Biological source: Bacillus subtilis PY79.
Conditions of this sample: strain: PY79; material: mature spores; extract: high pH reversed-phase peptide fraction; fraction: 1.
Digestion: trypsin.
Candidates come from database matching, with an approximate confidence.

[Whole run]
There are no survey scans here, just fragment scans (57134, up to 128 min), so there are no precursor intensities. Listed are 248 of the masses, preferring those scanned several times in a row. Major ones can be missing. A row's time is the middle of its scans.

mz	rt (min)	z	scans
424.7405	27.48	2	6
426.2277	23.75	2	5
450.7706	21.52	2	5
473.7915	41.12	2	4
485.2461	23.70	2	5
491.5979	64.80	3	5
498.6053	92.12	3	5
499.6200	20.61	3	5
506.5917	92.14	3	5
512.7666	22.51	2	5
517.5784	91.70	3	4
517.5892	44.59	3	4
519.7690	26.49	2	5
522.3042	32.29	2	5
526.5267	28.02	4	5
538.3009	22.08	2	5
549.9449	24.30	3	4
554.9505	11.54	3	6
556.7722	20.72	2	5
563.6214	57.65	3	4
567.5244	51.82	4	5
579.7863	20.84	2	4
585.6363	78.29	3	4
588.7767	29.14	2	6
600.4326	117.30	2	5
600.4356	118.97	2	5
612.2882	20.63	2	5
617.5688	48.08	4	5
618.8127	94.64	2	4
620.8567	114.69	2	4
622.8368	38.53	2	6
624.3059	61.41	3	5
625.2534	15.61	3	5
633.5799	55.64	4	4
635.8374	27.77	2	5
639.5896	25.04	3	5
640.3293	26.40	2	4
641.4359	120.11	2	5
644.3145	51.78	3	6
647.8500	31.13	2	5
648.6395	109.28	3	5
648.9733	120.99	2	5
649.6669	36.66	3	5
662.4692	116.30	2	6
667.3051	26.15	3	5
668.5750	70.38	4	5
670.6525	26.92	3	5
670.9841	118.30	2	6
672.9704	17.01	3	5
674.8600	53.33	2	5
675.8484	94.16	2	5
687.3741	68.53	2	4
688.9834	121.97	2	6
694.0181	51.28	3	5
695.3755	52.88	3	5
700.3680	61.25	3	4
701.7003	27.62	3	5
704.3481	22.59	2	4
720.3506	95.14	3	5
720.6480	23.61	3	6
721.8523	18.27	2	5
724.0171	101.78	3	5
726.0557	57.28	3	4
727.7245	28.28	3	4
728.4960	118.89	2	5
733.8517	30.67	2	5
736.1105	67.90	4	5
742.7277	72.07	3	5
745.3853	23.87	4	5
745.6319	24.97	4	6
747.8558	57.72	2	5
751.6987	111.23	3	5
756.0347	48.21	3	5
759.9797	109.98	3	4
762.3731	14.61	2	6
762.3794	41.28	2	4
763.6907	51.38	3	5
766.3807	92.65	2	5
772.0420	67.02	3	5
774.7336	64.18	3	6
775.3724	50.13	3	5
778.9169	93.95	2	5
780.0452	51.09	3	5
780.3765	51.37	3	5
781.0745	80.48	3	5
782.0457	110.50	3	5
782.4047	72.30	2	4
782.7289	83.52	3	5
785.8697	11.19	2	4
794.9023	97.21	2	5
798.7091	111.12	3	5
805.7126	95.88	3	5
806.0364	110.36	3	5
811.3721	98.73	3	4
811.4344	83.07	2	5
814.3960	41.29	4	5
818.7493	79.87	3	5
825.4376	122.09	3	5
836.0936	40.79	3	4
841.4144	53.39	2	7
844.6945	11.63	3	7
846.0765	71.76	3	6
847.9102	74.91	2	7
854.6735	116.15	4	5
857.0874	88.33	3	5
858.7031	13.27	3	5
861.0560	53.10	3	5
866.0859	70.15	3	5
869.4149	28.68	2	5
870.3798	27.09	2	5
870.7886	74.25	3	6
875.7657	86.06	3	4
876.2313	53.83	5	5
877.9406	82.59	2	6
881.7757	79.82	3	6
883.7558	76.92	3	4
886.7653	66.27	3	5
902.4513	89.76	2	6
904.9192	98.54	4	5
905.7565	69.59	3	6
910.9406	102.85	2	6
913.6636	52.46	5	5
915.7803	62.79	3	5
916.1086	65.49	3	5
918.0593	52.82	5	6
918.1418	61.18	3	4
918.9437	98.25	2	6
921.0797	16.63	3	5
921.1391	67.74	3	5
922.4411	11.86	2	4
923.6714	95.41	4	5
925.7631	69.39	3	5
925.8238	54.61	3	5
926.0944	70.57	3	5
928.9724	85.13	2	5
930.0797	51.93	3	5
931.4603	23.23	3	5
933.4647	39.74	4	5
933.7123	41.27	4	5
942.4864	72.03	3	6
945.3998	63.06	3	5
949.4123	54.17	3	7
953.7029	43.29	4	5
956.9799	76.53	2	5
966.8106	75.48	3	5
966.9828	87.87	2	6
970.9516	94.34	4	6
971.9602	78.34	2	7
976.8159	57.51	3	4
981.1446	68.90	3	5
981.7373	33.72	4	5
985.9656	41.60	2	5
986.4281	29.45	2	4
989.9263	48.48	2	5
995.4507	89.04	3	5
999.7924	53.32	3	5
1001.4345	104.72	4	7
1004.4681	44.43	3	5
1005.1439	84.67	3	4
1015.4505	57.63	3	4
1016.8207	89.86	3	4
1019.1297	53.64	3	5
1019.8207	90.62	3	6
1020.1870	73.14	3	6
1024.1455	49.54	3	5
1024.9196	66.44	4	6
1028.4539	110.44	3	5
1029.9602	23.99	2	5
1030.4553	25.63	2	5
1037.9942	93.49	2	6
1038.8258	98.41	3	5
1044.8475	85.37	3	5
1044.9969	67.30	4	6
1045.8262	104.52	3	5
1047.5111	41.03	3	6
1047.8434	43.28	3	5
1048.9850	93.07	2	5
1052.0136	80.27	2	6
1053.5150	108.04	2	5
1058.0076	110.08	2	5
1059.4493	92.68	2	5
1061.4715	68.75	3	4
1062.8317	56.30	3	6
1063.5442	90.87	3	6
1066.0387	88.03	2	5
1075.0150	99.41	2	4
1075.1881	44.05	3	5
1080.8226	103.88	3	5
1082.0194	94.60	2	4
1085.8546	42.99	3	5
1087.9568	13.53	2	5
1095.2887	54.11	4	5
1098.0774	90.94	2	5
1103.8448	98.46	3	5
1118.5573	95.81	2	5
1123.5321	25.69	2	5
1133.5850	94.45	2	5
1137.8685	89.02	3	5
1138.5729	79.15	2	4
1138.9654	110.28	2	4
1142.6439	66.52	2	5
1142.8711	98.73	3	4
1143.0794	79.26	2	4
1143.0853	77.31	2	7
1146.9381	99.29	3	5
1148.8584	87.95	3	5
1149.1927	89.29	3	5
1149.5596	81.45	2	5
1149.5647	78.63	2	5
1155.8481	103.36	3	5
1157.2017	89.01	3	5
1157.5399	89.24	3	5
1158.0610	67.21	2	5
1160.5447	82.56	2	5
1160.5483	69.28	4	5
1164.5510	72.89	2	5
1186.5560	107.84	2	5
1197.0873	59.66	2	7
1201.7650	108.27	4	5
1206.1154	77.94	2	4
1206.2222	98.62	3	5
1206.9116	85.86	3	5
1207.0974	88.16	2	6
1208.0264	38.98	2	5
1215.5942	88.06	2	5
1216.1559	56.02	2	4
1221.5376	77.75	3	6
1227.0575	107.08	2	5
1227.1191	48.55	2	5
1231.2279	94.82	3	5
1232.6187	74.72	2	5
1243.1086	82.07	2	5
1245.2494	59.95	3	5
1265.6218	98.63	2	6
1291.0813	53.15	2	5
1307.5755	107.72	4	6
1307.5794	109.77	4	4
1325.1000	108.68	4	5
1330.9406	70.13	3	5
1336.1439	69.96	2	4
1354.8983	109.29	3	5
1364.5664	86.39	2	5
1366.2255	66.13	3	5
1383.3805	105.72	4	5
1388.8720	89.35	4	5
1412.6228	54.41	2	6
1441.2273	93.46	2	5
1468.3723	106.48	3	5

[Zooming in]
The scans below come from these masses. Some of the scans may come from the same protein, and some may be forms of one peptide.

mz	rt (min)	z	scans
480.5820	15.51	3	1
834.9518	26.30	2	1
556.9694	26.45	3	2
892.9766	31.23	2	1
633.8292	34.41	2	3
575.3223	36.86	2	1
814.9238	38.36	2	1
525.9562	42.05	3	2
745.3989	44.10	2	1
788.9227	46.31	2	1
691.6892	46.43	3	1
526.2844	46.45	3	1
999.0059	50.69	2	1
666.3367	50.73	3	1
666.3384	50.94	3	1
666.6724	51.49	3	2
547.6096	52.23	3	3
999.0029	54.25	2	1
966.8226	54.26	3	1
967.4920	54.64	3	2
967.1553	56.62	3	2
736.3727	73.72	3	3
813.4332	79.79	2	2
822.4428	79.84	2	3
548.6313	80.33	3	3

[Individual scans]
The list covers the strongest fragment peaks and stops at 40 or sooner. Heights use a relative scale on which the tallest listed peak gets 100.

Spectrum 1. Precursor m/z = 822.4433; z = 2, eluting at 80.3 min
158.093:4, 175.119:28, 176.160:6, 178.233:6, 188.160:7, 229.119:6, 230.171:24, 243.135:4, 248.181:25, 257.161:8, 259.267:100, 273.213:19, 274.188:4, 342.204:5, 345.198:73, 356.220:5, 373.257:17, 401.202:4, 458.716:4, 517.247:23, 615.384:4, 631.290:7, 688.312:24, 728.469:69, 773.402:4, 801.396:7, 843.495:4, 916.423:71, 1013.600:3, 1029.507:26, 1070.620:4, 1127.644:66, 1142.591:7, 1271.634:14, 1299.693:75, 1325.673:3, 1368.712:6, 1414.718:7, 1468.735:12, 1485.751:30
Peptide: [+229.1629]-N[+0.9840]GDGGGIDLLEVVR (confidence 0.99)
Source protein: NAD-dependent malic enzyme 3 (malS, O34389)
Annotated peaks:
y1: 175.12
y2: 274.19
y3: 373.26
y5: 615.38
y6: 728.47
y7: 843.50
y9: 1013.60
y10: 1070.62
y11: 1127.64
y13: 1299.69
b1: 345.20
b3: 517.25
b5: 631.29
b6: 688.31
b7: 801.40
b8: 916.42
b9: 1029.51
b10: 1142.59
b11: 1271.63
y1-17: 158.09
y2-17: 257.16
a7: 773.40
internal ID: 229.12
internal LE: 243.14
internal IDL: 342.20
internal LLE: 356.22
intact tag: 230.17

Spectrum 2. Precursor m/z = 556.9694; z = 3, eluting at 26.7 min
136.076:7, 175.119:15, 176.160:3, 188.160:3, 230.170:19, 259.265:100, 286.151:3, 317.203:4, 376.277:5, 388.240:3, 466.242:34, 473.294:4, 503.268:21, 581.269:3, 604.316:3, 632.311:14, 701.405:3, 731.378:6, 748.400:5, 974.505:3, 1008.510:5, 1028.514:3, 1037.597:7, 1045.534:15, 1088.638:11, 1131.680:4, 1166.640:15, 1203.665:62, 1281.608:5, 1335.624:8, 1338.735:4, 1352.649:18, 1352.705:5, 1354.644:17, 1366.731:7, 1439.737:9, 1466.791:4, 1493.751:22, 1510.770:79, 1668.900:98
Peptide: [+229.1629]-SADEVK[+229.1629]DYQR (confidence 0.99)
Source protein: NAD-dependent malic enzyme 3 (malS, O34389)
Annotated peaks:
y1: 175.12
y3: 466.24
y4: 581.27
y6: 1037.60
y7: 1166.64
y9: 1352.71
b1: 317.20
b2: 388.24
b3: 503.27
b4: 632.31
b5: 731.38
b6: 1088.64
b7: 1203.67
b8: 1366.73
y2-17: 286.15
a4: 604.32
a8: 1338.74
p: 1668.90
internal DEVK[+229.1629]: 701.41
immonium Y: 136.08
intact tag: 230.17

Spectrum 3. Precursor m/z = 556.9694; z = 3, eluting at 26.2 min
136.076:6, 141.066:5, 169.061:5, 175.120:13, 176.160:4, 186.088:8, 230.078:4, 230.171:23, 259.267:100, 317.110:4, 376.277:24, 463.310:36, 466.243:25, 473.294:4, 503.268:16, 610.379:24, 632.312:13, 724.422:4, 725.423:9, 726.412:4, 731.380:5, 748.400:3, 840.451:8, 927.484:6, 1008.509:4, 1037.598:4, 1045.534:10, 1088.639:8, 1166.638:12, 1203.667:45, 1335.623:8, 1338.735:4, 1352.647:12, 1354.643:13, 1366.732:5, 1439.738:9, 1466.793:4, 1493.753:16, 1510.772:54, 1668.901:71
Same precursor as scan 2. Shared peaks include scan 2's b5, b6, b7, b8, y1, y3, y6 and y7.
Peptide: [+229.1629]-SADEVK[+229.1629]DYQR (confidence 0.99)
Source protein: NAD-dependent malic enzyme 3 (malS, O34389)
Annotated peaks:
y1: 175.12
y3: 466.24
y6: 1037.60
y7: 1166.64
b3: 503.27
b4: 632.31
b5: 731.38
b6: 1088.64
b7: 1203.67
b8: 1366.73
a8: 1338.74
p: 1668.90
immonium Y: 136.08
intact tag: 230.17

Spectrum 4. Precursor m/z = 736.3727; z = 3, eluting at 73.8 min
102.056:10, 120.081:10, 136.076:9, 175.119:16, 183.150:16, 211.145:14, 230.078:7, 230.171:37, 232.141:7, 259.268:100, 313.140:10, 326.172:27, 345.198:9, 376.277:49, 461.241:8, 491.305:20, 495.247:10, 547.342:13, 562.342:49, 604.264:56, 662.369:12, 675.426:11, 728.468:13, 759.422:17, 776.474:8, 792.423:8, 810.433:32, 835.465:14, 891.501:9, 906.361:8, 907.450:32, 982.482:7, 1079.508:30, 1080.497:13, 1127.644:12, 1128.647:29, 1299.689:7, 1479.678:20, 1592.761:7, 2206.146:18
Peptide: [+229.1629]-DYQRN[+0.9840]GDGGGIDLLEVVR at M+1 (confidence 0.45) / other (confidence 0.55)
Source protein: NAD-dependent malic enzyme 3 (malS, O34389), if the peptide is right
Annotated peaks:
y1: 175.12
y6: 728.47
y11: 1127.64
y13: 1299.69
b1: 345.20
b4: 792.42
b5: 907.45
b7: 1079.51
p: 2206.15
immonium E: 102.06
immonium Y: 136.08
intact tag: 230.17
y11+i: 1128.65

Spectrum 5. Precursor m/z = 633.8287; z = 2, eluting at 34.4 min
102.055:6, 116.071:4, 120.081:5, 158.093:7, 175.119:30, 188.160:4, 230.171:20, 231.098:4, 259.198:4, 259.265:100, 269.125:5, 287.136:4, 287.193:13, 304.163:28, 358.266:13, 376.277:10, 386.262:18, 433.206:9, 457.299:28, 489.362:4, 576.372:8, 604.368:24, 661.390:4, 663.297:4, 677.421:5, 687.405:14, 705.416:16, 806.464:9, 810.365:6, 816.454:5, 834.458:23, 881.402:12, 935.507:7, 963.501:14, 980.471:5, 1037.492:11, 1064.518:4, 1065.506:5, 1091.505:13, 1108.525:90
Peptide: [+229.1629]-GVAFTEEER (confidence 0.99)
Source protein: NAD-dependent malic enzyme 3 (malS, O34389)
Annotated peaks:
y1: 175.12
y2: 304.16
y3: 433.21
y5: 663.30
y6: 810.37
y7: 881.40
y8: 980.47
b1: 287.19
b2: 386.26
b3: 457.30
b4: 604.37
b5: 705.42
b6: 834.46
b7: 963.50
y1-17: 158.09
y2-17: 287.14
b5-18: 687.41
b6-18: 816.45
a1: 259.20
a2: 358.27
a4: 576.37
a5: 677.42
a6: 806.46
a7: 935.51
internal TE: 231.10
immonium E: 102.06
immonium F: 120.08
intact tag: 230.17

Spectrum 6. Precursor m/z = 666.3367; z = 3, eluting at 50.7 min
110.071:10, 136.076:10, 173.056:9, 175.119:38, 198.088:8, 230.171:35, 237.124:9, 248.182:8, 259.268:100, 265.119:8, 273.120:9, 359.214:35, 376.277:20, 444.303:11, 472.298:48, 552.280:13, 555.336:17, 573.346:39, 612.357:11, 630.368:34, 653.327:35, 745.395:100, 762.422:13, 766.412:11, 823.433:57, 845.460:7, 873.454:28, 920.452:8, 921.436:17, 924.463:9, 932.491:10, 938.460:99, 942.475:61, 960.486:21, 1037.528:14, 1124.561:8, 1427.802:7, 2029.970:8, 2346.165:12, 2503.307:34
Peptide: [+229.1629]-EITGDQSVN[+0.9840]GITYVDR (confidence 0.99)
Source protein: NADH dehydrogenase (ahpF, P42974)
Annotated peaks:
y1: 175.12
y4: 552.28
y5: 653.33
y6: 766.41
y7: 823.43
y8: 938.46
y9: 1037.53
y10: 1124.56
b1: 359.21
b2: 472.30
b3: 573.35
b4: 630.37
b5: 745.40
b6: 873.45
b7: 960.49
y2-17: 273.12
y8-18: 920.45
y8-17: 921.44
b3-18: 555.34
b4-18: 612.36
b7-18: 942.48
a2: 444.30
a6: 845.46
a7: 932.49
internal GD: 173.06
internal TY-28: 237.12
internal TY: 265.12
immonium Y: 136.08
intact tag: 230.17

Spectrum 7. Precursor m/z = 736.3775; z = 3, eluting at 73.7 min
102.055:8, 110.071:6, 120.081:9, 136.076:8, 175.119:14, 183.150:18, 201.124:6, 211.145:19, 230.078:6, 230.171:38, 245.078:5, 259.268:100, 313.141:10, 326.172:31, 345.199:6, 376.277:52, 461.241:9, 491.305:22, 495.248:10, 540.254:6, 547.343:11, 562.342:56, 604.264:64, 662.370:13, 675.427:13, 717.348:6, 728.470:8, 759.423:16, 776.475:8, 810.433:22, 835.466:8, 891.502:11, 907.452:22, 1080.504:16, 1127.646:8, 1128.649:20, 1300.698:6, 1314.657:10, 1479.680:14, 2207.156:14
Peptide: [+229.1629]-DYQRN[+0.9840]GDGGGIDLLEVVR at M+1 (confidence 0.55) / other (confidence 0.45)
Source protein: NAD-dependent malic enzyme 3 (malS, O34389), if the peptide is right
Annotated peaks:
y1: 175.12
y6: 728.47
y11: 1127.65
b1: 345.20
b5: 907.45
b7(2+): 540.25
immonium E: 102.06
immonium Y: 136.08
intact tag: 230.17
y11+i: 1128.65

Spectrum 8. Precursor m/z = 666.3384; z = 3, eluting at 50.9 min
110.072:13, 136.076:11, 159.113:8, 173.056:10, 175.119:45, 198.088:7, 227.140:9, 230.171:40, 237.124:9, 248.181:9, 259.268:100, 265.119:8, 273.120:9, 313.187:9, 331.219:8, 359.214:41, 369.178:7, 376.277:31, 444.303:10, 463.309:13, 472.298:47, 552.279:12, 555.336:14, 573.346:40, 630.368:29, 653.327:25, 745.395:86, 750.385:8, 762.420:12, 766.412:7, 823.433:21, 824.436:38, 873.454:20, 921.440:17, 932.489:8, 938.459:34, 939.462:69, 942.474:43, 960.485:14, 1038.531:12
Same precursor as scan 6 and at about the same time. Shared peaks include scan 6's b6, b7, y1, y4, y5, y6, y7 and y8.
Peptide: [+229.1629]-EITGDQSVN[+0.9840]GITYVDR (confidence 0.99)
Source protein: NADH dehydrogenase (ahpF, P42974)
Annotated peaks:
y1: 175.12
y4: 552.28
y5: 653.33
y6: 766.41
y7: 823.43
y8: 938.46
b1: 359.21
b2: 472.30
b3: 573.35
b4: 630.37
b5: 745.40
b6: 873.45
b7: 960.49
y2-17: 273.12
y8-17: 921.44
b3-18: 555.34
b7-18: 942.47
a1: 331.22
a2: 444.30
a7: 932.49
internal GD: 173.06
internal TY-28: 237.12
internal TY: 265.12
immonium Y: 136.08
intact tag: 230.17

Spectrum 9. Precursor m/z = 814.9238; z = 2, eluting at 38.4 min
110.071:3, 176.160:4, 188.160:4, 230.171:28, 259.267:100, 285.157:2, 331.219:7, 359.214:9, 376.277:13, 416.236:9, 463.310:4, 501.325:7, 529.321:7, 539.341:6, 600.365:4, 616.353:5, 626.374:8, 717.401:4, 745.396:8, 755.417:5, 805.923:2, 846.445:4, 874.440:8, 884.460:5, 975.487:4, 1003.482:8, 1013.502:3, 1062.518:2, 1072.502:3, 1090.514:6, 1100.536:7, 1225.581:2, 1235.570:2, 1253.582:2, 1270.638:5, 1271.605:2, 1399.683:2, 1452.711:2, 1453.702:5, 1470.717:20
Peptide: [+229.1629]-EGLSEEESYK[+229.1629] (confidence 0.99)
Source protein: NAD-dependent malic enzyme 3 (malS, O34389)
Annotated peaks:
y1: 376.28
y2: 539.34
y3: 626.37
y4: 755.42
y5: 884.46
y6: 1013.50
y7: 1100.54
y9: 1270.64
b1: 359.21
b2: 416.24
b3: 529.32
b4: 616.35
b5: 745.40
b6: 874.44
b7: 1003.48
b8: 1090.51
b9: 1253.58
b8-18: 1072.50
b9-18: 1235.57
a1: 331.22
a3: 501.33
a5: 717.40
a6: 846.45
a7: 975.49
a8: 1062.52
a9: 1225.58
p-18(2+): 805.92
intact tag: 230.17

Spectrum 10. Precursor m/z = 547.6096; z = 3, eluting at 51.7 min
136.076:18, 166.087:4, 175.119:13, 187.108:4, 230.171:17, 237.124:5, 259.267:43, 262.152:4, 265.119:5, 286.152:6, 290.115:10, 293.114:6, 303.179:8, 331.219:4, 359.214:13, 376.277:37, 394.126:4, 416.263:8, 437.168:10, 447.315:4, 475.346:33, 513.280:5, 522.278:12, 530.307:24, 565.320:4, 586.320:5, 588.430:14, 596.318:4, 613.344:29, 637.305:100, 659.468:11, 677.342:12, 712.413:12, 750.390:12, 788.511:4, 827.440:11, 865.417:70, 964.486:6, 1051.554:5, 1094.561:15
Peptide: [+229.1629]-EYDIDVM[+15.9949]NLQR (confidence 0.99)
Source protein: NADH dehydrogenase (ahpF, P42974)
Annotated peaks:
y1: 175.12
y2: 303.18
y3: 416.26
y4: 530.31
y5: 677.34
b1: 359.21
b2: 522.28
b3: 637.31
b4: 750.39
b5: 865.42
b6: 964.49
y2-17: 286.15
y4-17: 513.28
y5-64: 613.34
y6-64: 712.41
y7-64: 827.44
a1: 331.22
immonium Y: 136.08
intact tag: 230.17

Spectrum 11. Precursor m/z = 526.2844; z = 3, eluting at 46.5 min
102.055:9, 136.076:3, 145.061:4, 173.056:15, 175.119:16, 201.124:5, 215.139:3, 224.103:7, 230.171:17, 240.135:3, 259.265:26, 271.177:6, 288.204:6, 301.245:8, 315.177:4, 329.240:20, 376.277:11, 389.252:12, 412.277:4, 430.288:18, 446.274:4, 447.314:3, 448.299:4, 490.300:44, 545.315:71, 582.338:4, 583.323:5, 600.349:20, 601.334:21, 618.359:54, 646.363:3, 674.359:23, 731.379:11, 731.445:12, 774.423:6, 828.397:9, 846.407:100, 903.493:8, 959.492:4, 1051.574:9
Peptide: [+229.1629]-VTN[+0.9840]EGDIQTTLR (confidence 0.99)
Source protein: NAD-dependent malic enzyme 3 (malS, O34389)
Annotated peaks:
y1: 175.12
y2: 288.20
y3: 389.25
y4: 490.30
y5: 618.36
y6: 731.45
y8: 903.49
b1: 329.24
b2: 430.29
b3: 545.32
b4: 674.36
b5: 731.38
b6: 846.41
b7: 959.49
y2-17: 271.18
y5-18: 600.35
y5-17: 601.33
b2-18: 412.28
b6-18: 828.40
a1: 301.25
a4: 646.36
internal GD-28: 145.06
internal GD: 173.06
internal TL: 215.14
immonium E: 102.06
intact tag: 230.17

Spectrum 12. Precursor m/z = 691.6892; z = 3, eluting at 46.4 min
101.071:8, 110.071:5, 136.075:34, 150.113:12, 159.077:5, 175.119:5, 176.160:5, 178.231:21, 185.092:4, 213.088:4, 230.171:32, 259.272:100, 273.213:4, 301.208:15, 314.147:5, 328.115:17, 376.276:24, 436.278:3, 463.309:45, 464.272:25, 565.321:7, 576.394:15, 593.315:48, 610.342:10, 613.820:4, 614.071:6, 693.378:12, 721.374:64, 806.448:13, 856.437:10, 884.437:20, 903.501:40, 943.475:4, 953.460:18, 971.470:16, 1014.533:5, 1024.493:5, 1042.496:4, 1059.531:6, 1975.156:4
Peptide: [+229.1629]-AYEQYSAQPDDLSK[+229.1629] (confidence 0.99)
Source protein: NAD-dependent malic enzyme 3 (malS, O34389)
Annotated peaks:
y1: 376.28
y2: 463.31
y3: 576.39
y5: 806.45
y6: 903.50
b1: 301.21
b2: 464.27
b3: 593.32
b4: 721.37
b5: 884.44
b6: 971.47
y7-17: 1014.53
b6-18: 953.46
b7-18: 1024.49
a1: 273.21
a2: 436.28
a3: 565.32
a4: 693.38
a5: 856.44
a6: 943.48
internal SA: 159.08
internal PD-28: 185.09
internal PD: 213.09
internal PDD: 328.12
immonium Q: 101.07
immonium Y: 136.08
intact tag: 230.17

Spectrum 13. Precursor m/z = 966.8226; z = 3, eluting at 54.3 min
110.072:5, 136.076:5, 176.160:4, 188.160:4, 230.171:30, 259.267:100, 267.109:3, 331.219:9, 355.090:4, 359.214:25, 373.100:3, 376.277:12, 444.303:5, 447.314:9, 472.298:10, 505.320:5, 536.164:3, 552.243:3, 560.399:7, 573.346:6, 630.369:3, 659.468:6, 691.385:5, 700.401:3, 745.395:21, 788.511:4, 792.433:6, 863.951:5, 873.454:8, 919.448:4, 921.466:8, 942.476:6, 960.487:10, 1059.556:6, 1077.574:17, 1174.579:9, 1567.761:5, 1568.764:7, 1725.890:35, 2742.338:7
Relative to scan 8, this peptide measures about 901.45 Da heavier. Recurring here: that scan's b1, b2, b3, b4, b5, b6 and b7.
Peptide: [+229.1629]-EITGDQSVNGITYVDRETGEEK[+229.1629] (confidence 0.90)
Source protein: NADH dehydrogenase (ahpF, P42974)
Annotated peaks:
y1: 376.28
y2: 505.32
y4: 691.39
y5: 792.43
y7: 1077.57
y13: 1725.89
b1: 359.21
b2: 472.30
b3: 573.35
b4: 630.37
b5: 745.40
b6: 873.45
b7: 960.49
b8: 1059.56
b7-18: 942.48
a1: 331.22
a2: 444.30
immonium Y: 136.08
intact tag: 230.17

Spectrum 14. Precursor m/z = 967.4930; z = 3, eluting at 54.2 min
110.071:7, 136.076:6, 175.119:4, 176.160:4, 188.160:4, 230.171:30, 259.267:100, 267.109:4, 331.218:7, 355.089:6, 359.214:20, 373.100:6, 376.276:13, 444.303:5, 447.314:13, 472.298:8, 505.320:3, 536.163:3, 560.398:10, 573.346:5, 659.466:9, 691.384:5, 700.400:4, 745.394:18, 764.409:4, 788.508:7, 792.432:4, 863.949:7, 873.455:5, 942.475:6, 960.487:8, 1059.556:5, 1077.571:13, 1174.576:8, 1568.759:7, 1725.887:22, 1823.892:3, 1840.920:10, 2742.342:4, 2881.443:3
Peptide: [+229.1629]-EITGDQSVN[+0.9840]GITYVDRETGEEK[+229.1629] at M+1 (confidence 0.90)
Source protein: NADH dehydrogenase (ahpF, P42974)
Annotated peaks:
y1: 376.28
y2: 505.32
y4: 691.38
y5: 792.43
y7: 1077.57
y13: 1725.89
y14: 1840.92
b1: 359.21
b2: 472.30
b3: 573.35
b5: 745.39
b6: 873.46
b7: 960.49
b8: 1059.56
b9: 1174.58
y14-17: 1823.89
b7-18: 942.48
a1: 331.22
a2: 444.30
immonium Y: 136.08
intact tag: 230.17

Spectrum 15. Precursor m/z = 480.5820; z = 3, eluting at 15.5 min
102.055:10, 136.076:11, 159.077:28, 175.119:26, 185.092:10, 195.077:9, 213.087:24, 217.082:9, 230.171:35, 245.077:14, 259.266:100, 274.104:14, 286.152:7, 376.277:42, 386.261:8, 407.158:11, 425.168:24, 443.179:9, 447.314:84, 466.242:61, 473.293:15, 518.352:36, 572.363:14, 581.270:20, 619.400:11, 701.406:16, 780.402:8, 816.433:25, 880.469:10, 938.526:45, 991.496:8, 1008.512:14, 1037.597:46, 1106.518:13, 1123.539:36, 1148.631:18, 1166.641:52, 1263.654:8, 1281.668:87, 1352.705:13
Against scan 2, the neutral mass is about 229.16 Da lighter. Shared peaks include that scan's y1, y3, y4, y6, y7 and y9. Moved by the same mass: that scan's b2 to 159.08, b3 to 274.10.
Peptide: SADEVK[+229.1629]DYQR (confidence 0.99)
Source protein: NAD-dependent malic enzyme 3 (malS, O34389)
Annotated peaks:
y1: 175.12
y3: 466.24
y4: 581.27
y5: 938.53
y6: 1037.60
y7: 1166.64
y8: 1281.67
y9: 1352.71
b2: 159.08
b3: 274.10
y2-17: 286.15
y7-18: 1148.63
y8-18: 1263.65
internal DE-28: 217.08
internal DE: 245.08
internal DYQ: 407.16
internal K[+229.1629]D: 473.29
internal VK[+229.1629]D: 572.36
internal DEVK[+229.1629]: 701.41
immonium E: 102.06
immonium Y: 136.08
intact tag: 230.17

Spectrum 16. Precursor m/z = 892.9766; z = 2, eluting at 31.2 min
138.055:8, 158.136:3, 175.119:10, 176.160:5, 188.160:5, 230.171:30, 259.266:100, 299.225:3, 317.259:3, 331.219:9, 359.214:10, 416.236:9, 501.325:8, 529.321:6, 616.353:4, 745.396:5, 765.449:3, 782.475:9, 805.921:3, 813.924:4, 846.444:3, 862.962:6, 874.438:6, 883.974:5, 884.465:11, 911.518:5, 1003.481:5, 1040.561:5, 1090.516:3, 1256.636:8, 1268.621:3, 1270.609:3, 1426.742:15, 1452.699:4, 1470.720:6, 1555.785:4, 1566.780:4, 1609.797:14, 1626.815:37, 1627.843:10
Compared with scan 9, this peptide measures about 156.11 Da heavier. The peaks in common include that scan's b1, b2, b3, b4, b5, b6, b7 and b8. Moved by the same mass: that scan's y3 to 782.48 (y4 here), y4 to 911.52 (y5 here), y5 to 1040.56 (y6 here), y7 to 1256.64 (y8 here), y9 to 1426.74 (y10 here).
Peptide: [+229.1629]-EGLSEEESYK[+229.1629]R (confidence 0.99)
Source protein: NAD-dependent malic enzyme 3 (malS, O34389)
Annotated peaks:
y1: 175.12
y4: 782.48
y5: 911.52
y6: 1040.56
y8: 1256.64
y10: 1426.74
b1: 359.21
b2: 416.24
b3: 529.32
b4: 616.35
b5: 745.40
b6: 874.44
b7: 1003.48
b8: 1090.52
b10(2+): 805.92
y4-17: 765.45
a1: 331.22
a3: 501.33
a6: 846.44
p-18(2+): 883.97
p-17(2+): 884.47
intact tag: 230.17

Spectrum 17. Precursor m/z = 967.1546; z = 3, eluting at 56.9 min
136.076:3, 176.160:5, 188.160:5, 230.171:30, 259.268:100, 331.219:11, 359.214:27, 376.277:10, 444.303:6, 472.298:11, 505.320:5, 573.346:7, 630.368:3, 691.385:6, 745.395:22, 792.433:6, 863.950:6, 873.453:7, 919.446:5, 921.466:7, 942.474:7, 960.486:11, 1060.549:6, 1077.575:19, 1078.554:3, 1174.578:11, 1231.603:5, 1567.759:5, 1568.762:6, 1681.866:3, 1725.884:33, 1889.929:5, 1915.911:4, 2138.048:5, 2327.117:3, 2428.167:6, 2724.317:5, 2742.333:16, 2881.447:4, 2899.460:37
Against scan 13, the neutral mass is about 1.00 Da heavier. The peaks in common include that scan's b6, b7, y1, y2, y4, y5, y7 and y13.
Peptide: [+229.1629]-EITGDQSVN[+0.9840]GITYVDRETGEEK[+229.1629] (confidence 0.98)
Source protein: NADH dehydrogenase (ahpF, P42974)
Annotated peaks:
y1: 376.28
y2: 505.32
y4: 691.39
y5: 792.43
y7: 1077.58
y13: 1725.88
y19: 2327.12
y20: 2428.17
b1: 359.21
b2: 472.30
b3: 573.35
b4: 630.37
b5: 745.40
b6: 873.45
b7: 960.49
b9: 1174.58
b10: 1231.60
y7-17: 1060.55
y17-17: 2138.05
b7-18: 942.47
a1: 331.22
a2: 444.30
p: 2899.46
immonium Y: 136.08
intact tag: 230.17

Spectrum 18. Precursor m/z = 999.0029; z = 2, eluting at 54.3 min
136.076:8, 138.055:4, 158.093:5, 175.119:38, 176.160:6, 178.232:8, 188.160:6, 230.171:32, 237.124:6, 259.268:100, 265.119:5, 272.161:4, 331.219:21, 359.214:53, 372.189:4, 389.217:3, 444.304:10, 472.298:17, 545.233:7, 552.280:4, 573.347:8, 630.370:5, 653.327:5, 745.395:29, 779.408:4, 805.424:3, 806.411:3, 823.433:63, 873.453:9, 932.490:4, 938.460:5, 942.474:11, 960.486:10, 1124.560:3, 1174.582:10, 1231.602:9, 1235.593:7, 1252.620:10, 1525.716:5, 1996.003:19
The same neutral mass as scan 8, at another charge, but 3 min later. The peaks in common include that scan's b5, b6, b7, y1, y4, y5, y7 and y8.
Peptide: [+229.1629]-EITGDQSVN[+0.9840]GITYVDR (confidence 0.99)
Source protein: NADH dehydrogenase (ahpF, P42974)
Annotated peaks:
y1: 175.12
y3: 389.22
y4: 552.28
y5: 653.33
y7: 823.43
y8: 938.46
y10: 1124.56
y11: 1252.62
y14: 1525.72
b1: 359.21
b2: 472.30
b3: 573.35
b4: 630.37
b5: 745.40
b6: 873.45
b7: 960.49
b9: 1174.58
b10: 1231.60
y1-17: 158.09
y3-17: 372.19
y7-18: 805.42
y7-17: 806.41
y11-17: 1235.59
b7-18: 942.47
a1: 331.22
a2: 444.30
a7: 932.49
internal TY-28: 237.12
internal TY: 265.12
internal ITG: 272.16
immonium Y: 136.08
intact tag: 230.17

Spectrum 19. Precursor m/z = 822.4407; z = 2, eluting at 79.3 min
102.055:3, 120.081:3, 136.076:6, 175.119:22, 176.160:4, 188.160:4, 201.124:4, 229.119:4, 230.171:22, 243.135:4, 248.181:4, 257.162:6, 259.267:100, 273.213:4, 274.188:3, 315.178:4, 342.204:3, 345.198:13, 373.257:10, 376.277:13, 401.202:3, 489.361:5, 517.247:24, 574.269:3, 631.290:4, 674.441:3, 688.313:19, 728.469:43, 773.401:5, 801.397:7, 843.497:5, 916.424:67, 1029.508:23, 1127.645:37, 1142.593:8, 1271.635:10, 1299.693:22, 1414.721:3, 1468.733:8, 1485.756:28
The same precursor as scan 1. Shared peaks include scan 1's b11, y1, y2, y3, y6, y7, y11 and y13.
Peptide: [+229.1629]-N[+0.9840]GDGGGIDLLEVVR (confidence 0.99)
Source protein: NAD-dependent malic enzyme 3 (malS, O34389)
Annotated peaks:
y1: 175.12
y2: 274.19
y3: 373.26
y6: 728.47
y7: 843.50
y11: 1127.65
y13: 1299.69
b1: 345.20
b3: 517.25
b4: 574.27
b5: 631.29
b6: 688.31
b7: 801.40
b8: 916.42
b9: 1029.51
b10: 1142.59
b11: 1271.64
y2-17: 257.16
a7: 773.40
internal ID-28: 201.12
internal ID: 229.12
internal LE: 243.14
internal IDL: 342.20
immonium E: 102.06
intact tag: 230.17

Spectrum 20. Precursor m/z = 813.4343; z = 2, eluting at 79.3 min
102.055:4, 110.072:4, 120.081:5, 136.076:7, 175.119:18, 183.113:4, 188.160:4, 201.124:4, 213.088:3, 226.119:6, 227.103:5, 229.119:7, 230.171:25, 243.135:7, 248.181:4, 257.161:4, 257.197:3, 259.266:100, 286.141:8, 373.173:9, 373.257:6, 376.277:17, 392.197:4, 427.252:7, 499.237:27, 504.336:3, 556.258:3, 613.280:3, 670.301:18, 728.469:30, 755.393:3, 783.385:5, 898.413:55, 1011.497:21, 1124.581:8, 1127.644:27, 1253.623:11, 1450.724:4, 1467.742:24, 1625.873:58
Against scan 19, the neutral mass is about 18.01 Da lighter. Shared peaks include scan 19's y1, y3, y6 and y11. Moved by the same mass: scan 19's b3 to 499.24, b4 to 556.26, b5 to 613.28, b6 to 670.30, b7 to 783.39.
Peptide: [+229.1629]-N[-17.0265]GDGGGIDLLEVVR (confidence 0.70) / other (confidence 0.30)
Source protein: NAD-dependent malic enzyme 3 (malS, O34389), if the peptide is right
Annotated peaks:
y1: 175.12
y3: 373.26
y6: 728.47
y11: 1127.64
b3: 499.24
b4: 556.26
b5: 613.28
b6: 670.30
b7: 783.39
b8: 898.41
b9: 1011.50
b10: 1124.58
b11: 1253.62
y2-17: 257.16
a7: 755.39
p: 1625.87
internal ID-28: 201.12
internal ID: 229.12
internal LE: 243.14
internal GID: 286.14
immonium E: 102.06
intact tag: 230.17

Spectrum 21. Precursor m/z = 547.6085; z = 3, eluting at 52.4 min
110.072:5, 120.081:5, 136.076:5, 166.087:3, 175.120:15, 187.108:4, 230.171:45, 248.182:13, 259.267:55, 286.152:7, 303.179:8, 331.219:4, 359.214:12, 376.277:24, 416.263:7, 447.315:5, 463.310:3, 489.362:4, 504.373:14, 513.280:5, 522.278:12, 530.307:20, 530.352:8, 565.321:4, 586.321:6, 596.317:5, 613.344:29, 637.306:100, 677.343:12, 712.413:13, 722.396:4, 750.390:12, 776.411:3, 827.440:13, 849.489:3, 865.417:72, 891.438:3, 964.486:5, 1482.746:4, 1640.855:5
Same precursor as scan 10. The peaks in common include that scan's b4, b5, b6, y1, y2, y3, y4 and y5.
Peptide: [+229.1629]-EYDIDVM[+15.9949]NLQR (confidence 0.99)
Source protein: NADH dehydrogenase (ahpF, P42974)
Annotated peaks:
y1: 175.12
y2: 303.18
y3: 416.26
y4: 530.31
y5: 677.34
y6: 776.41
y7: 891.44
b1: 359.21
b2: 522.28
b3: 637.31
b4: 750.39
b5: 865.42
b6: 964.49
y2-17: 286.15
y4-17: 513.28
y5-64: 613.34
y6-64: 712.41
y7-64: 827.44
a1: 331.22
a4: 722.40
immonium Y: 136.08
intact tag: 230.17

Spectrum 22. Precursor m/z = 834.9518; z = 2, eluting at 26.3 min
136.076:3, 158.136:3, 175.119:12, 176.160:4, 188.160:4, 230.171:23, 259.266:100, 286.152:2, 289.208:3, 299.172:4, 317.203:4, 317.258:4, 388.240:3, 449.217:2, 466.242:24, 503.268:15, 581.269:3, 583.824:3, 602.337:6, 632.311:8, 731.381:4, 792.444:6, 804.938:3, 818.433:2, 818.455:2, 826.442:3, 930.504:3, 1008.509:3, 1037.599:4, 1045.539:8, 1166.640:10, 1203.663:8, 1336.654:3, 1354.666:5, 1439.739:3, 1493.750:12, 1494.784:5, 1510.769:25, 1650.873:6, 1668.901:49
The same neutral mass as scan 2, at another charge and at about the same time. Recurring here: that scan's b4, b5, b7, y1, y3, y4, y6 and y7.
Peptide: [+229.1629]-SADEVK[+229.1629]DYQR (confidence 0.99)
Source protein: NAD-dependent malic enzyme 3 (malS, O34389)
Annotated peaks:
y1: 175.12
y3: 466.24
y4: 581.27
y6: 1037.60
y7: 1166.64
y7(2+): 583.82
b1: 317.20
b2: 388.24
b3: 503.27
b4: 632.31
b5: 731.38
b7: 1203.66
b7(2+): 602.34
b9: 1494.78
y2-17: 286.15
y3-17: 449.22
a1: 289.21
p-17(2+): 826.44
p: 1668.90
immonium Y: 136.08
intact tag: 230.17

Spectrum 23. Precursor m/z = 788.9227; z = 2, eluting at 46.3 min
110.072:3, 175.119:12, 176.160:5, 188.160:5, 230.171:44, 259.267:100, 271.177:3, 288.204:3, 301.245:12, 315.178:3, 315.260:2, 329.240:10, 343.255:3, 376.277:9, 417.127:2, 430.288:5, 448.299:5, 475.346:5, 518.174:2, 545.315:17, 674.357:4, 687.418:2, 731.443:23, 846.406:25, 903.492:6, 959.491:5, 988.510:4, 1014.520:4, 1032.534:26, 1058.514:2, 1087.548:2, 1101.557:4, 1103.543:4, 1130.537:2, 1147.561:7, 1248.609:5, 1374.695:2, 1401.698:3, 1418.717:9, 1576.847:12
The same neutral mass as scan 11, in a different charge state and at about the same time. Shared peaks include scan 11's b3, b4, b6, b7, y1, y2, y6 and y8.
Peptide: [+229.1629]-VTN[+0.9840]EGDIQTTLR (confidence 0.99)
Source protein: NAD-dependent malic enzyme 3 (malS, O34389)
Annotated peaks:
y1: 175.12
y2: 288.20
y6: 731.44
y8: 903.49
y9: 1032.53
y10: 1147.56
y11: 1248.61
b1: 329.24
b2: 430.29
b3: 545.32
b4: 674.36
b6: 846.41
b7: 959.49
b8: 1087.55
y2-17: 271.18
y9-18: 1014.52
y10-17: 1130.54
a1: 301.25
p: 1576.85
internal N[+0.9840]EGD: 417.13
intact tag: 230.17

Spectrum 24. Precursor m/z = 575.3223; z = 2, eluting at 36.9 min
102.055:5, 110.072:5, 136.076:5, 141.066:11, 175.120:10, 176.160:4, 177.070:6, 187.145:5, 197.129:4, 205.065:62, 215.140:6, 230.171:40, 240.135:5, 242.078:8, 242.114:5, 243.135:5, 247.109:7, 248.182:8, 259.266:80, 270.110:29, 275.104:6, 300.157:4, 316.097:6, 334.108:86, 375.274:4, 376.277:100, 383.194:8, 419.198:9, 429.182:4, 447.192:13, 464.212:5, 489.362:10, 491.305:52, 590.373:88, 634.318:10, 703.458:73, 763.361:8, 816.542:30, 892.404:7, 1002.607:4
Peptide: M[+15.9949]GEIIVDK[+229.1629] (confidence 0.99)
Source protein: NADH dehydrogenase (ahpF, P42974)
Annotated peaks:
y1: 376.28
y2: 491.31
y3: 590.37
y4: 703.46
y5: 816.54
y7: 1002.61
b2: 205.07
b3: 334.11
b4: 447.19
b2-64: 141.07
b3-64: 270.11
b3-18: 316.10
b4-64: 383.19
b4-18: 429.18
a2: 177.07
a4: 419.20
internal EI-28: 215.14
internal EI: 243.14
internal GEI: 300.16
immonium E: 102.06
intact tag: 230.17

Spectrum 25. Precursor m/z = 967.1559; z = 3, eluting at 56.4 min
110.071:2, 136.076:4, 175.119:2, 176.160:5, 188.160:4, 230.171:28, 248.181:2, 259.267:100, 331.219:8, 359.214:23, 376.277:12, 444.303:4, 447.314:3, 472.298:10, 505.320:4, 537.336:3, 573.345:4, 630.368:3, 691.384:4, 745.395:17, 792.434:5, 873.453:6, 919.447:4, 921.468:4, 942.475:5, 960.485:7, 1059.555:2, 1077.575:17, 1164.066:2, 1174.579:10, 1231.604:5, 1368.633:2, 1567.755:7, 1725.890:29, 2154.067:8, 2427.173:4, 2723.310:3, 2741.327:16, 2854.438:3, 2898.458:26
Same precursor as scan 17. The peaks in common include that scan's b9, b10, y1, y2, y4, y5, y7 and y13.
Peptide: [+229.1629]-EITGDQSVN[+0.9840]GITYVDRETGEEK[+229.1629] (confidence 0.99)
Source protein: NADH dehydrogenase (ahpF, P42974)
Annotated peaks:
y1: 376.28
y2: 505.32
y4: 691.38
y5: 792.43
y6: 921.47
y7: 1077.58
y13: 1725.89
y19(2+): 1164.07
b1: 359.21
b2: 472.30
b3: 573.35
b4: 630.37
b5: 745.40
b6: 873.45
b7: 960.49
b8: 1059.56
b9: 1174.58
b10: 1231.60
b7-18: 942.48
a1: 331.22
a2: 444.30
immonium Y: 136.08
intact tag: 230.17

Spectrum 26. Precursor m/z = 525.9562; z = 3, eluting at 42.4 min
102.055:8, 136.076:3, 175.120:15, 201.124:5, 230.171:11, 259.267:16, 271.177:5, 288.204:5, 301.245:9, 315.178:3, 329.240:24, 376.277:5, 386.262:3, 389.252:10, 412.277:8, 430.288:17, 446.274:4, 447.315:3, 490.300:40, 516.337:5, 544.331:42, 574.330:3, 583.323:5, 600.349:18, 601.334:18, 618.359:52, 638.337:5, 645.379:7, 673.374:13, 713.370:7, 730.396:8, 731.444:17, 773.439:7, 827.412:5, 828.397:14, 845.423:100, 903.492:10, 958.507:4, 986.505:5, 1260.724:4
Against scan 23, this peptide measures about 0.98 Da lighter. Shared peaks include that scan's b1, b2, y1, y2, y6 and y8. Shifted by that mass: scan 23's b3 to 544.33, b4 to 673.37, b6 to 845.42, b7 to 958.51.
Peptide: [+229.1629]-VTNEGDIQTTLR (confidence 0.99)
Source protein: NAD-dependent malic enzyme 3 (malS, O34389)
Annotated peaks:
y1: 175.12
y2: 288.20
y3: 389.25
y4: 490.30
y5: 618.36
y6: 731.44
y8: 903.49
b1: 329.24
b2: 430.29
b3: 544.33
b4: 673.37
b5: 730.40
b6: 845.42
b7: 958.51
y2-17: 271.18
y5-18: 600.35
y5-17: 601.33
b2-18: 412.28
b5-17: 713.37
b6-18: 827.41
b6-17: 828.40
a1: 301.25
a3: 516.34
a4: 645.38
immonium E: 102.06
intact tag: 230.17

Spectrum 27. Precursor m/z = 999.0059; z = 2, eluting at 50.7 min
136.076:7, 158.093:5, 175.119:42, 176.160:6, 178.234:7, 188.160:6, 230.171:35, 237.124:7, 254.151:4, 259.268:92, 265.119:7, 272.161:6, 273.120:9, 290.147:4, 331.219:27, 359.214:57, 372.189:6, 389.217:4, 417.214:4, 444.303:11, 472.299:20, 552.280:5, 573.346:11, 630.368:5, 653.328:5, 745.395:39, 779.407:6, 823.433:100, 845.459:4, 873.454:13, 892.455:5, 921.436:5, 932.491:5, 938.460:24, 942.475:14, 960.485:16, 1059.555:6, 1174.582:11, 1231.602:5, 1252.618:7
The same neutral mass as scan 8, at another charge and at about the same time. Recurring here: scan 8's b5, b6, b7, y1, y4, y5, y7 and y8.
Peptide: [+229.1629]-EITGDQSVN[+0.9840]GITYVDR (confidence 0.99)
Source protein: NADH dehydrogenase (ahpF, P42974)
Annotated peaks:
y1: 175.12
y2: 290.15
y3: 389.22
y4: 552.28
y5: 653.33
y7: 823.43
y8: 938.46
y11: 1252.62
b1: 359.21
b2: 472.30
b3: 573.35
b4: 630.37
b5: 745.40
b6: 873.45
b7: 960.49
b8: 1059.56
b9: 1174.58
b10: 1231.60
y1-17: 158.09
y2-17: 273.12
y3-17: 372.19
y8-17: 921.44
b7-18: 942.48
a1: 331.22
a2: 444.30
a6: 845.46
a7: 932.49
internal TY-28: 237.12
internal ITG-18: 254.15
internal TY: 265.12
internal ITG: 272.16
immonium Y: 136.08
intact tag: 230.17

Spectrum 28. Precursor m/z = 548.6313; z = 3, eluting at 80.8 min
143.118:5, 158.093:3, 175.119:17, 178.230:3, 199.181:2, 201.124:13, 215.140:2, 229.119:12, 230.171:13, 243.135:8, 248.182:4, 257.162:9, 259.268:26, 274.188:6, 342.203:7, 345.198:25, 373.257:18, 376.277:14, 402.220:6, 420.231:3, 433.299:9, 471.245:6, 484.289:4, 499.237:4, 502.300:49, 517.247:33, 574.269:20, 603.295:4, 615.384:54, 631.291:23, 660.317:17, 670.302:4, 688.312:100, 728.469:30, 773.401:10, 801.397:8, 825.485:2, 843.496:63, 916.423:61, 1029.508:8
The same neutral mass as scan 1, in a different charge state. The peaks in common include scan 1's b8, b9, y1, y2, y3, y5, y6 and y7.
Peptide: [+229.1629]-N[+0.9840]GDGGGIDLLEVVR (confidence 0.99)
Source protein: NAD-dependent malic enzyme 3 (malS, O34389)
Annotated peaks:
y1: 175.12
y2: 274.19
y3: 373.26
y4: 502.30
y5: 615.38
y6: 728.47
y7: 843.50
b1: 345.20
b2: 402.22
b3: 517.25
b4: 574.27
b5: 631.29
b6: 688.31
b7: 801.40
b8: 916.42
b9: 1029.51
y1-17: 158.09
y2-17: 257.16
y4-18: 484.29
y7-18: 825.49
b3-18: 499.24
b6-18: 670.30
a5: 603.30
a6: 660.32
a7: 773.40
internal ID-28: 201.12
internal LE-28: 215.14
internal ID: 229.12
internal LE: 243.14
internal IDL: 342.20
internal DLLE: 471.25
intact tag: 230.17

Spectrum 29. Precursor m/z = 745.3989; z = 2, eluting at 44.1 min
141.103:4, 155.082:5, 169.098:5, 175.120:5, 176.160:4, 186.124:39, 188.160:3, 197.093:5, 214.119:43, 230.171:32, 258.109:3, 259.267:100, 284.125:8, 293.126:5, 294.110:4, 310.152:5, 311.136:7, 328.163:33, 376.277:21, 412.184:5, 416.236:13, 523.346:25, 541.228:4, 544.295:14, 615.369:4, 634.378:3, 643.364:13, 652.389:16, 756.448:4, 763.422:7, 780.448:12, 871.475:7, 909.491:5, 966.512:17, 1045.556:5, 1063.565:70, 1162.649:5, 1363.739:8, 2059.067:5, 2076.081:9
Peptide: NVNVPGEQEFK[+229.1629] (confidence 0.99)
Source protein: NADH dehydrogenase (ahpF, P42974)
Annotated peaks:
y1: 376.28
y2: 523.35
y3: 652.39
y4: 780.45
y5: 909.49
y6: 966.51
y7: 1063.57
b2: 214.12
b3: 328.16
y3-18: 634.38
y4-17: 763.42
y7-18: 1045.56
b2-17: 197.09
b3-18: 310.15
b3-17: 311.14
a2: 186.12
internal PG: 155.08
internal EQ: 258.11
internal PGE: 284.13
internal PGEQ: 412.18
internal PGEQE: 541.23
intact tag: 230.17

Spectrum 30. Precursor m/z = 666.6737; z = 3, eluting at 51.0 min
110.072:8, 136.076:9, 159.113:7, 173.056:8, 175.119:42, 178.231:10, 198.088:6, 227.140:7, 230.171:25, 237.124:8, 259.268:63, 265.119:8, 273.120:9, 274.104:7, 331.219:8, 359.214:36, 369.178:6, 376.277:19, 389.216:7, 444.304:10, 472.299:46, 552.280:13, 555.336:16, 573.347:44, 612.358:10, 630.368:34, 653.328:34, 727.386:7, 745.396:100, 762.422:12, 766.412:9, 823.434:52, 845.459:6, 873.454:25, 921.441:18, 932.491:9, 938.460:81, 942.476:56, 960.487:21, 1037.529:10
Peptide: [+229.1629]-EITGDQSVN[+0.9840]GITYVDR at M+1 (confidence 0.90)
Source protein: NADH dehydrogenase (ahpF, P42974)
Annotated peaks:
y1: 175.12
y3: 389.22
y4: 552.28
y5: 653.33
y6: 766.41
y7: 823.43
y8: 938.46
y9: 1037.53
b1: 359.21
b2: 472.30
b3: 573.35
b4: 630.37
b5: 745.40
b6: 873.45
b7: 960.49
y2-17: 273.12
y8-17: 921.44
b3-18: 555.34
b4-18: 612.36
b5-18: 727.39
b7-18: 942.48
a1: 331.22
a2: 444.30
a6: 845.46
a7: 932.49
internal GD: 173.06
internal TY-28: 237.12
internal TY: 265.12
internal TGD: 274.10
immonium Y: 136.08
intact tag: 230.17

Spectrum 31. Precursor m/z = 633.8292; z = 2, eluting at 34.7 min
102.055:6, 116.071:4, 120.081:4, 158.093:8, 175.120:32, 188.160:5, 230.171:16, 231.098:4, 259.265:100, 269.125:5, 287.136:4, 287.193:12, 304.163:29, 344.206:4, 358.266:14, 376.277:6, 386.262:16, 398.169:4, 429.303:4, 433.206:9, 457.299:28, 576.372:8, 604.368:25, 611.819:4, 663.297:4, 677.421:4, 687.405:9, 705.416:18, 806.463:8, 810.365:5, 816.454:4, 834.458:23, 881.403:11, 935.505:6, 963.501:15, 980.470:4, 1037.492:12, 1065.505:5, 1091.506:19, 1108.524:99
Same precursor as scan 5 and at about the same time. Shared peaks include scan 5's b7, y1, y2, y3, y5, y6, y7 and y8.
Peptide: [+229.1629]-GVAFTEEER (confidence 0.99)
Source protein: NAD-dependent malic enzyme 3 (malS, O34389)
Annotated peaks:
y1: 175.12
y2: 304.16
y3: 433.21
y5: 663.30
y6: 810.37
y7: 881.40
y8: 980.47
b1: 287.19
b2: 386.26
b3: 457.30
b4: 604.37
b5: 705.42
b6: 834.46
b7: 963.50
y1-17: 158.09
y2-17: 287.14
b5-18: 687.41
b6-18: 816.45
a2: 358.27
a3: 429.30
a4: 576.37
a5: 677.42
a6: 806.46
a7: 935.51
internal TE: 231.10
immonium E: 102.06
immonium F: 120.08
intact tag: 230.17

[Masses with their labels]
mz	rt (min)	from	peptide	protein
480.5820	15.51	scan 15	SADEVK[+229.1629]DYQR	malS
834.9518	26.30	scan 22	[+229.1629]-SADEVK[+229.1629]DYQR	malS
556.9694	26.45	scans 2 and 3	[+229.1629]-SADEVK[+229.1629]DYQR	malS
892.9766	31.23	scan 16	[+229.1629]-EGLSEEESYK[+229.1629]R	malS
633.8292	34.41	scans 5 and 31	[+229.1629]-GVAFTEEER	malS
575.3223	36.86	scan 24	M[+15.9949]GEIIVDK[+229.1629]	ahpF
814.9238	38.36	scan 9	[+229.1629]-EGLSEEESYK[+229.1629]	malS
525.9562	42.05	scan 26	[+229.1629]-VTNEGDIQTTLR	malS
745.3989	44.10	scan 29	NVNVPGEQEFK[+229.1629]	ahpF
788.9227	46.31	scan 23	[+229.1629]-VTN[+0.9840]EGDIQTTLR	malS
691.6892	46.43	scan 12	[+229.1629]-AYEQYSAQPDDLSK[+229.1629]	malS
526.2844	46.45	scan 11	[+229.1629]-VTN[+0.9840]EGDIQTTLR	malS
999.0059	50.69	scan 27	[+229.1629]-EITGDQSVN[+0.9840]GITYVDR	ahpF
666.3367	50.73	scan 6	[+229.1629]-EITGDQSVN[+0.9840]GITYVDR	ahpF
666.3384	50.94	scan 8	[+229.1629]-EITGDQSVN[+0.9840]GITYVDR	ahpF
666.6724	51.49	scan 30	[+229.1629]-EITGDQSVN[+0.9840]GITYVDR at M+1	ahpF
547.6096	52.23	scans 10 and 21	[+229.1629]-EYDIDVM[+15.9949]NLQR	ahpF
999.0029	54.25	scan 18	[+229.1629]-EITGDQSVN[+0.9840]GITYVDR	ahpF
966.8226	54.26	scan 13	[+229.1629]-EITGDQSVNGITYVDRETGEEK[+229.1629]	ahpF
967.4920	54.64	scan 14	[+229.1629]-EITGDQSVN[+0.9840]GITYVDRETGEEK[+229.1629] at M+1	ahpF
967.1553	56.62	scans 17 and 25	[+229.1629]-EITGDQSVN[+0.9840]GITYVDRETGEEK[+229.1629]	ahpF
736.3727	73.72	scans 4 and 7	[+229.1629]-DYQRN[+0.9840]GDGGGIDLLEVVR at M+1 (uncertain)	malS, if the peptide is right
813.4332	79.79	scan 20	[+229.1629]-N[-17.0265]GDGGGIDLLEVVR (uncertain)	malS, if the peptide is right
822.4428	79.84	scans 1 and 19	[+229.1629]-N[+0.9840]GDGGGIDLLEVVR	malS
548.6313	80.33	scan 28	[+229.1629]-N[+0.9840]GDGGGIDLLEVVR	malS

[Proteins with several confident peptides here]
- Scans 1, 2, 3, 5, 9, 11, 12, 15, 16, 19, 22, 23, 26, 28 and 31: 7 peptides of NAD-dependent malic enzyme 3 (malS, O34389). These scans cover residues 6-17, 30-38, 61-74, 324-334 and 361-384 of its 566 residues. Scans 4, 7 and 20 may belong here too.
- Scans 6, 8, 10, 13, 14, 17, 18, 21, 24, 25, 27, 29 and 30: 5 peptides of NADH dehydrogenase (ahpF, P42974). These scans cover residues 275-285, 320-330, 408-429 and 458-465 of its 509 residues.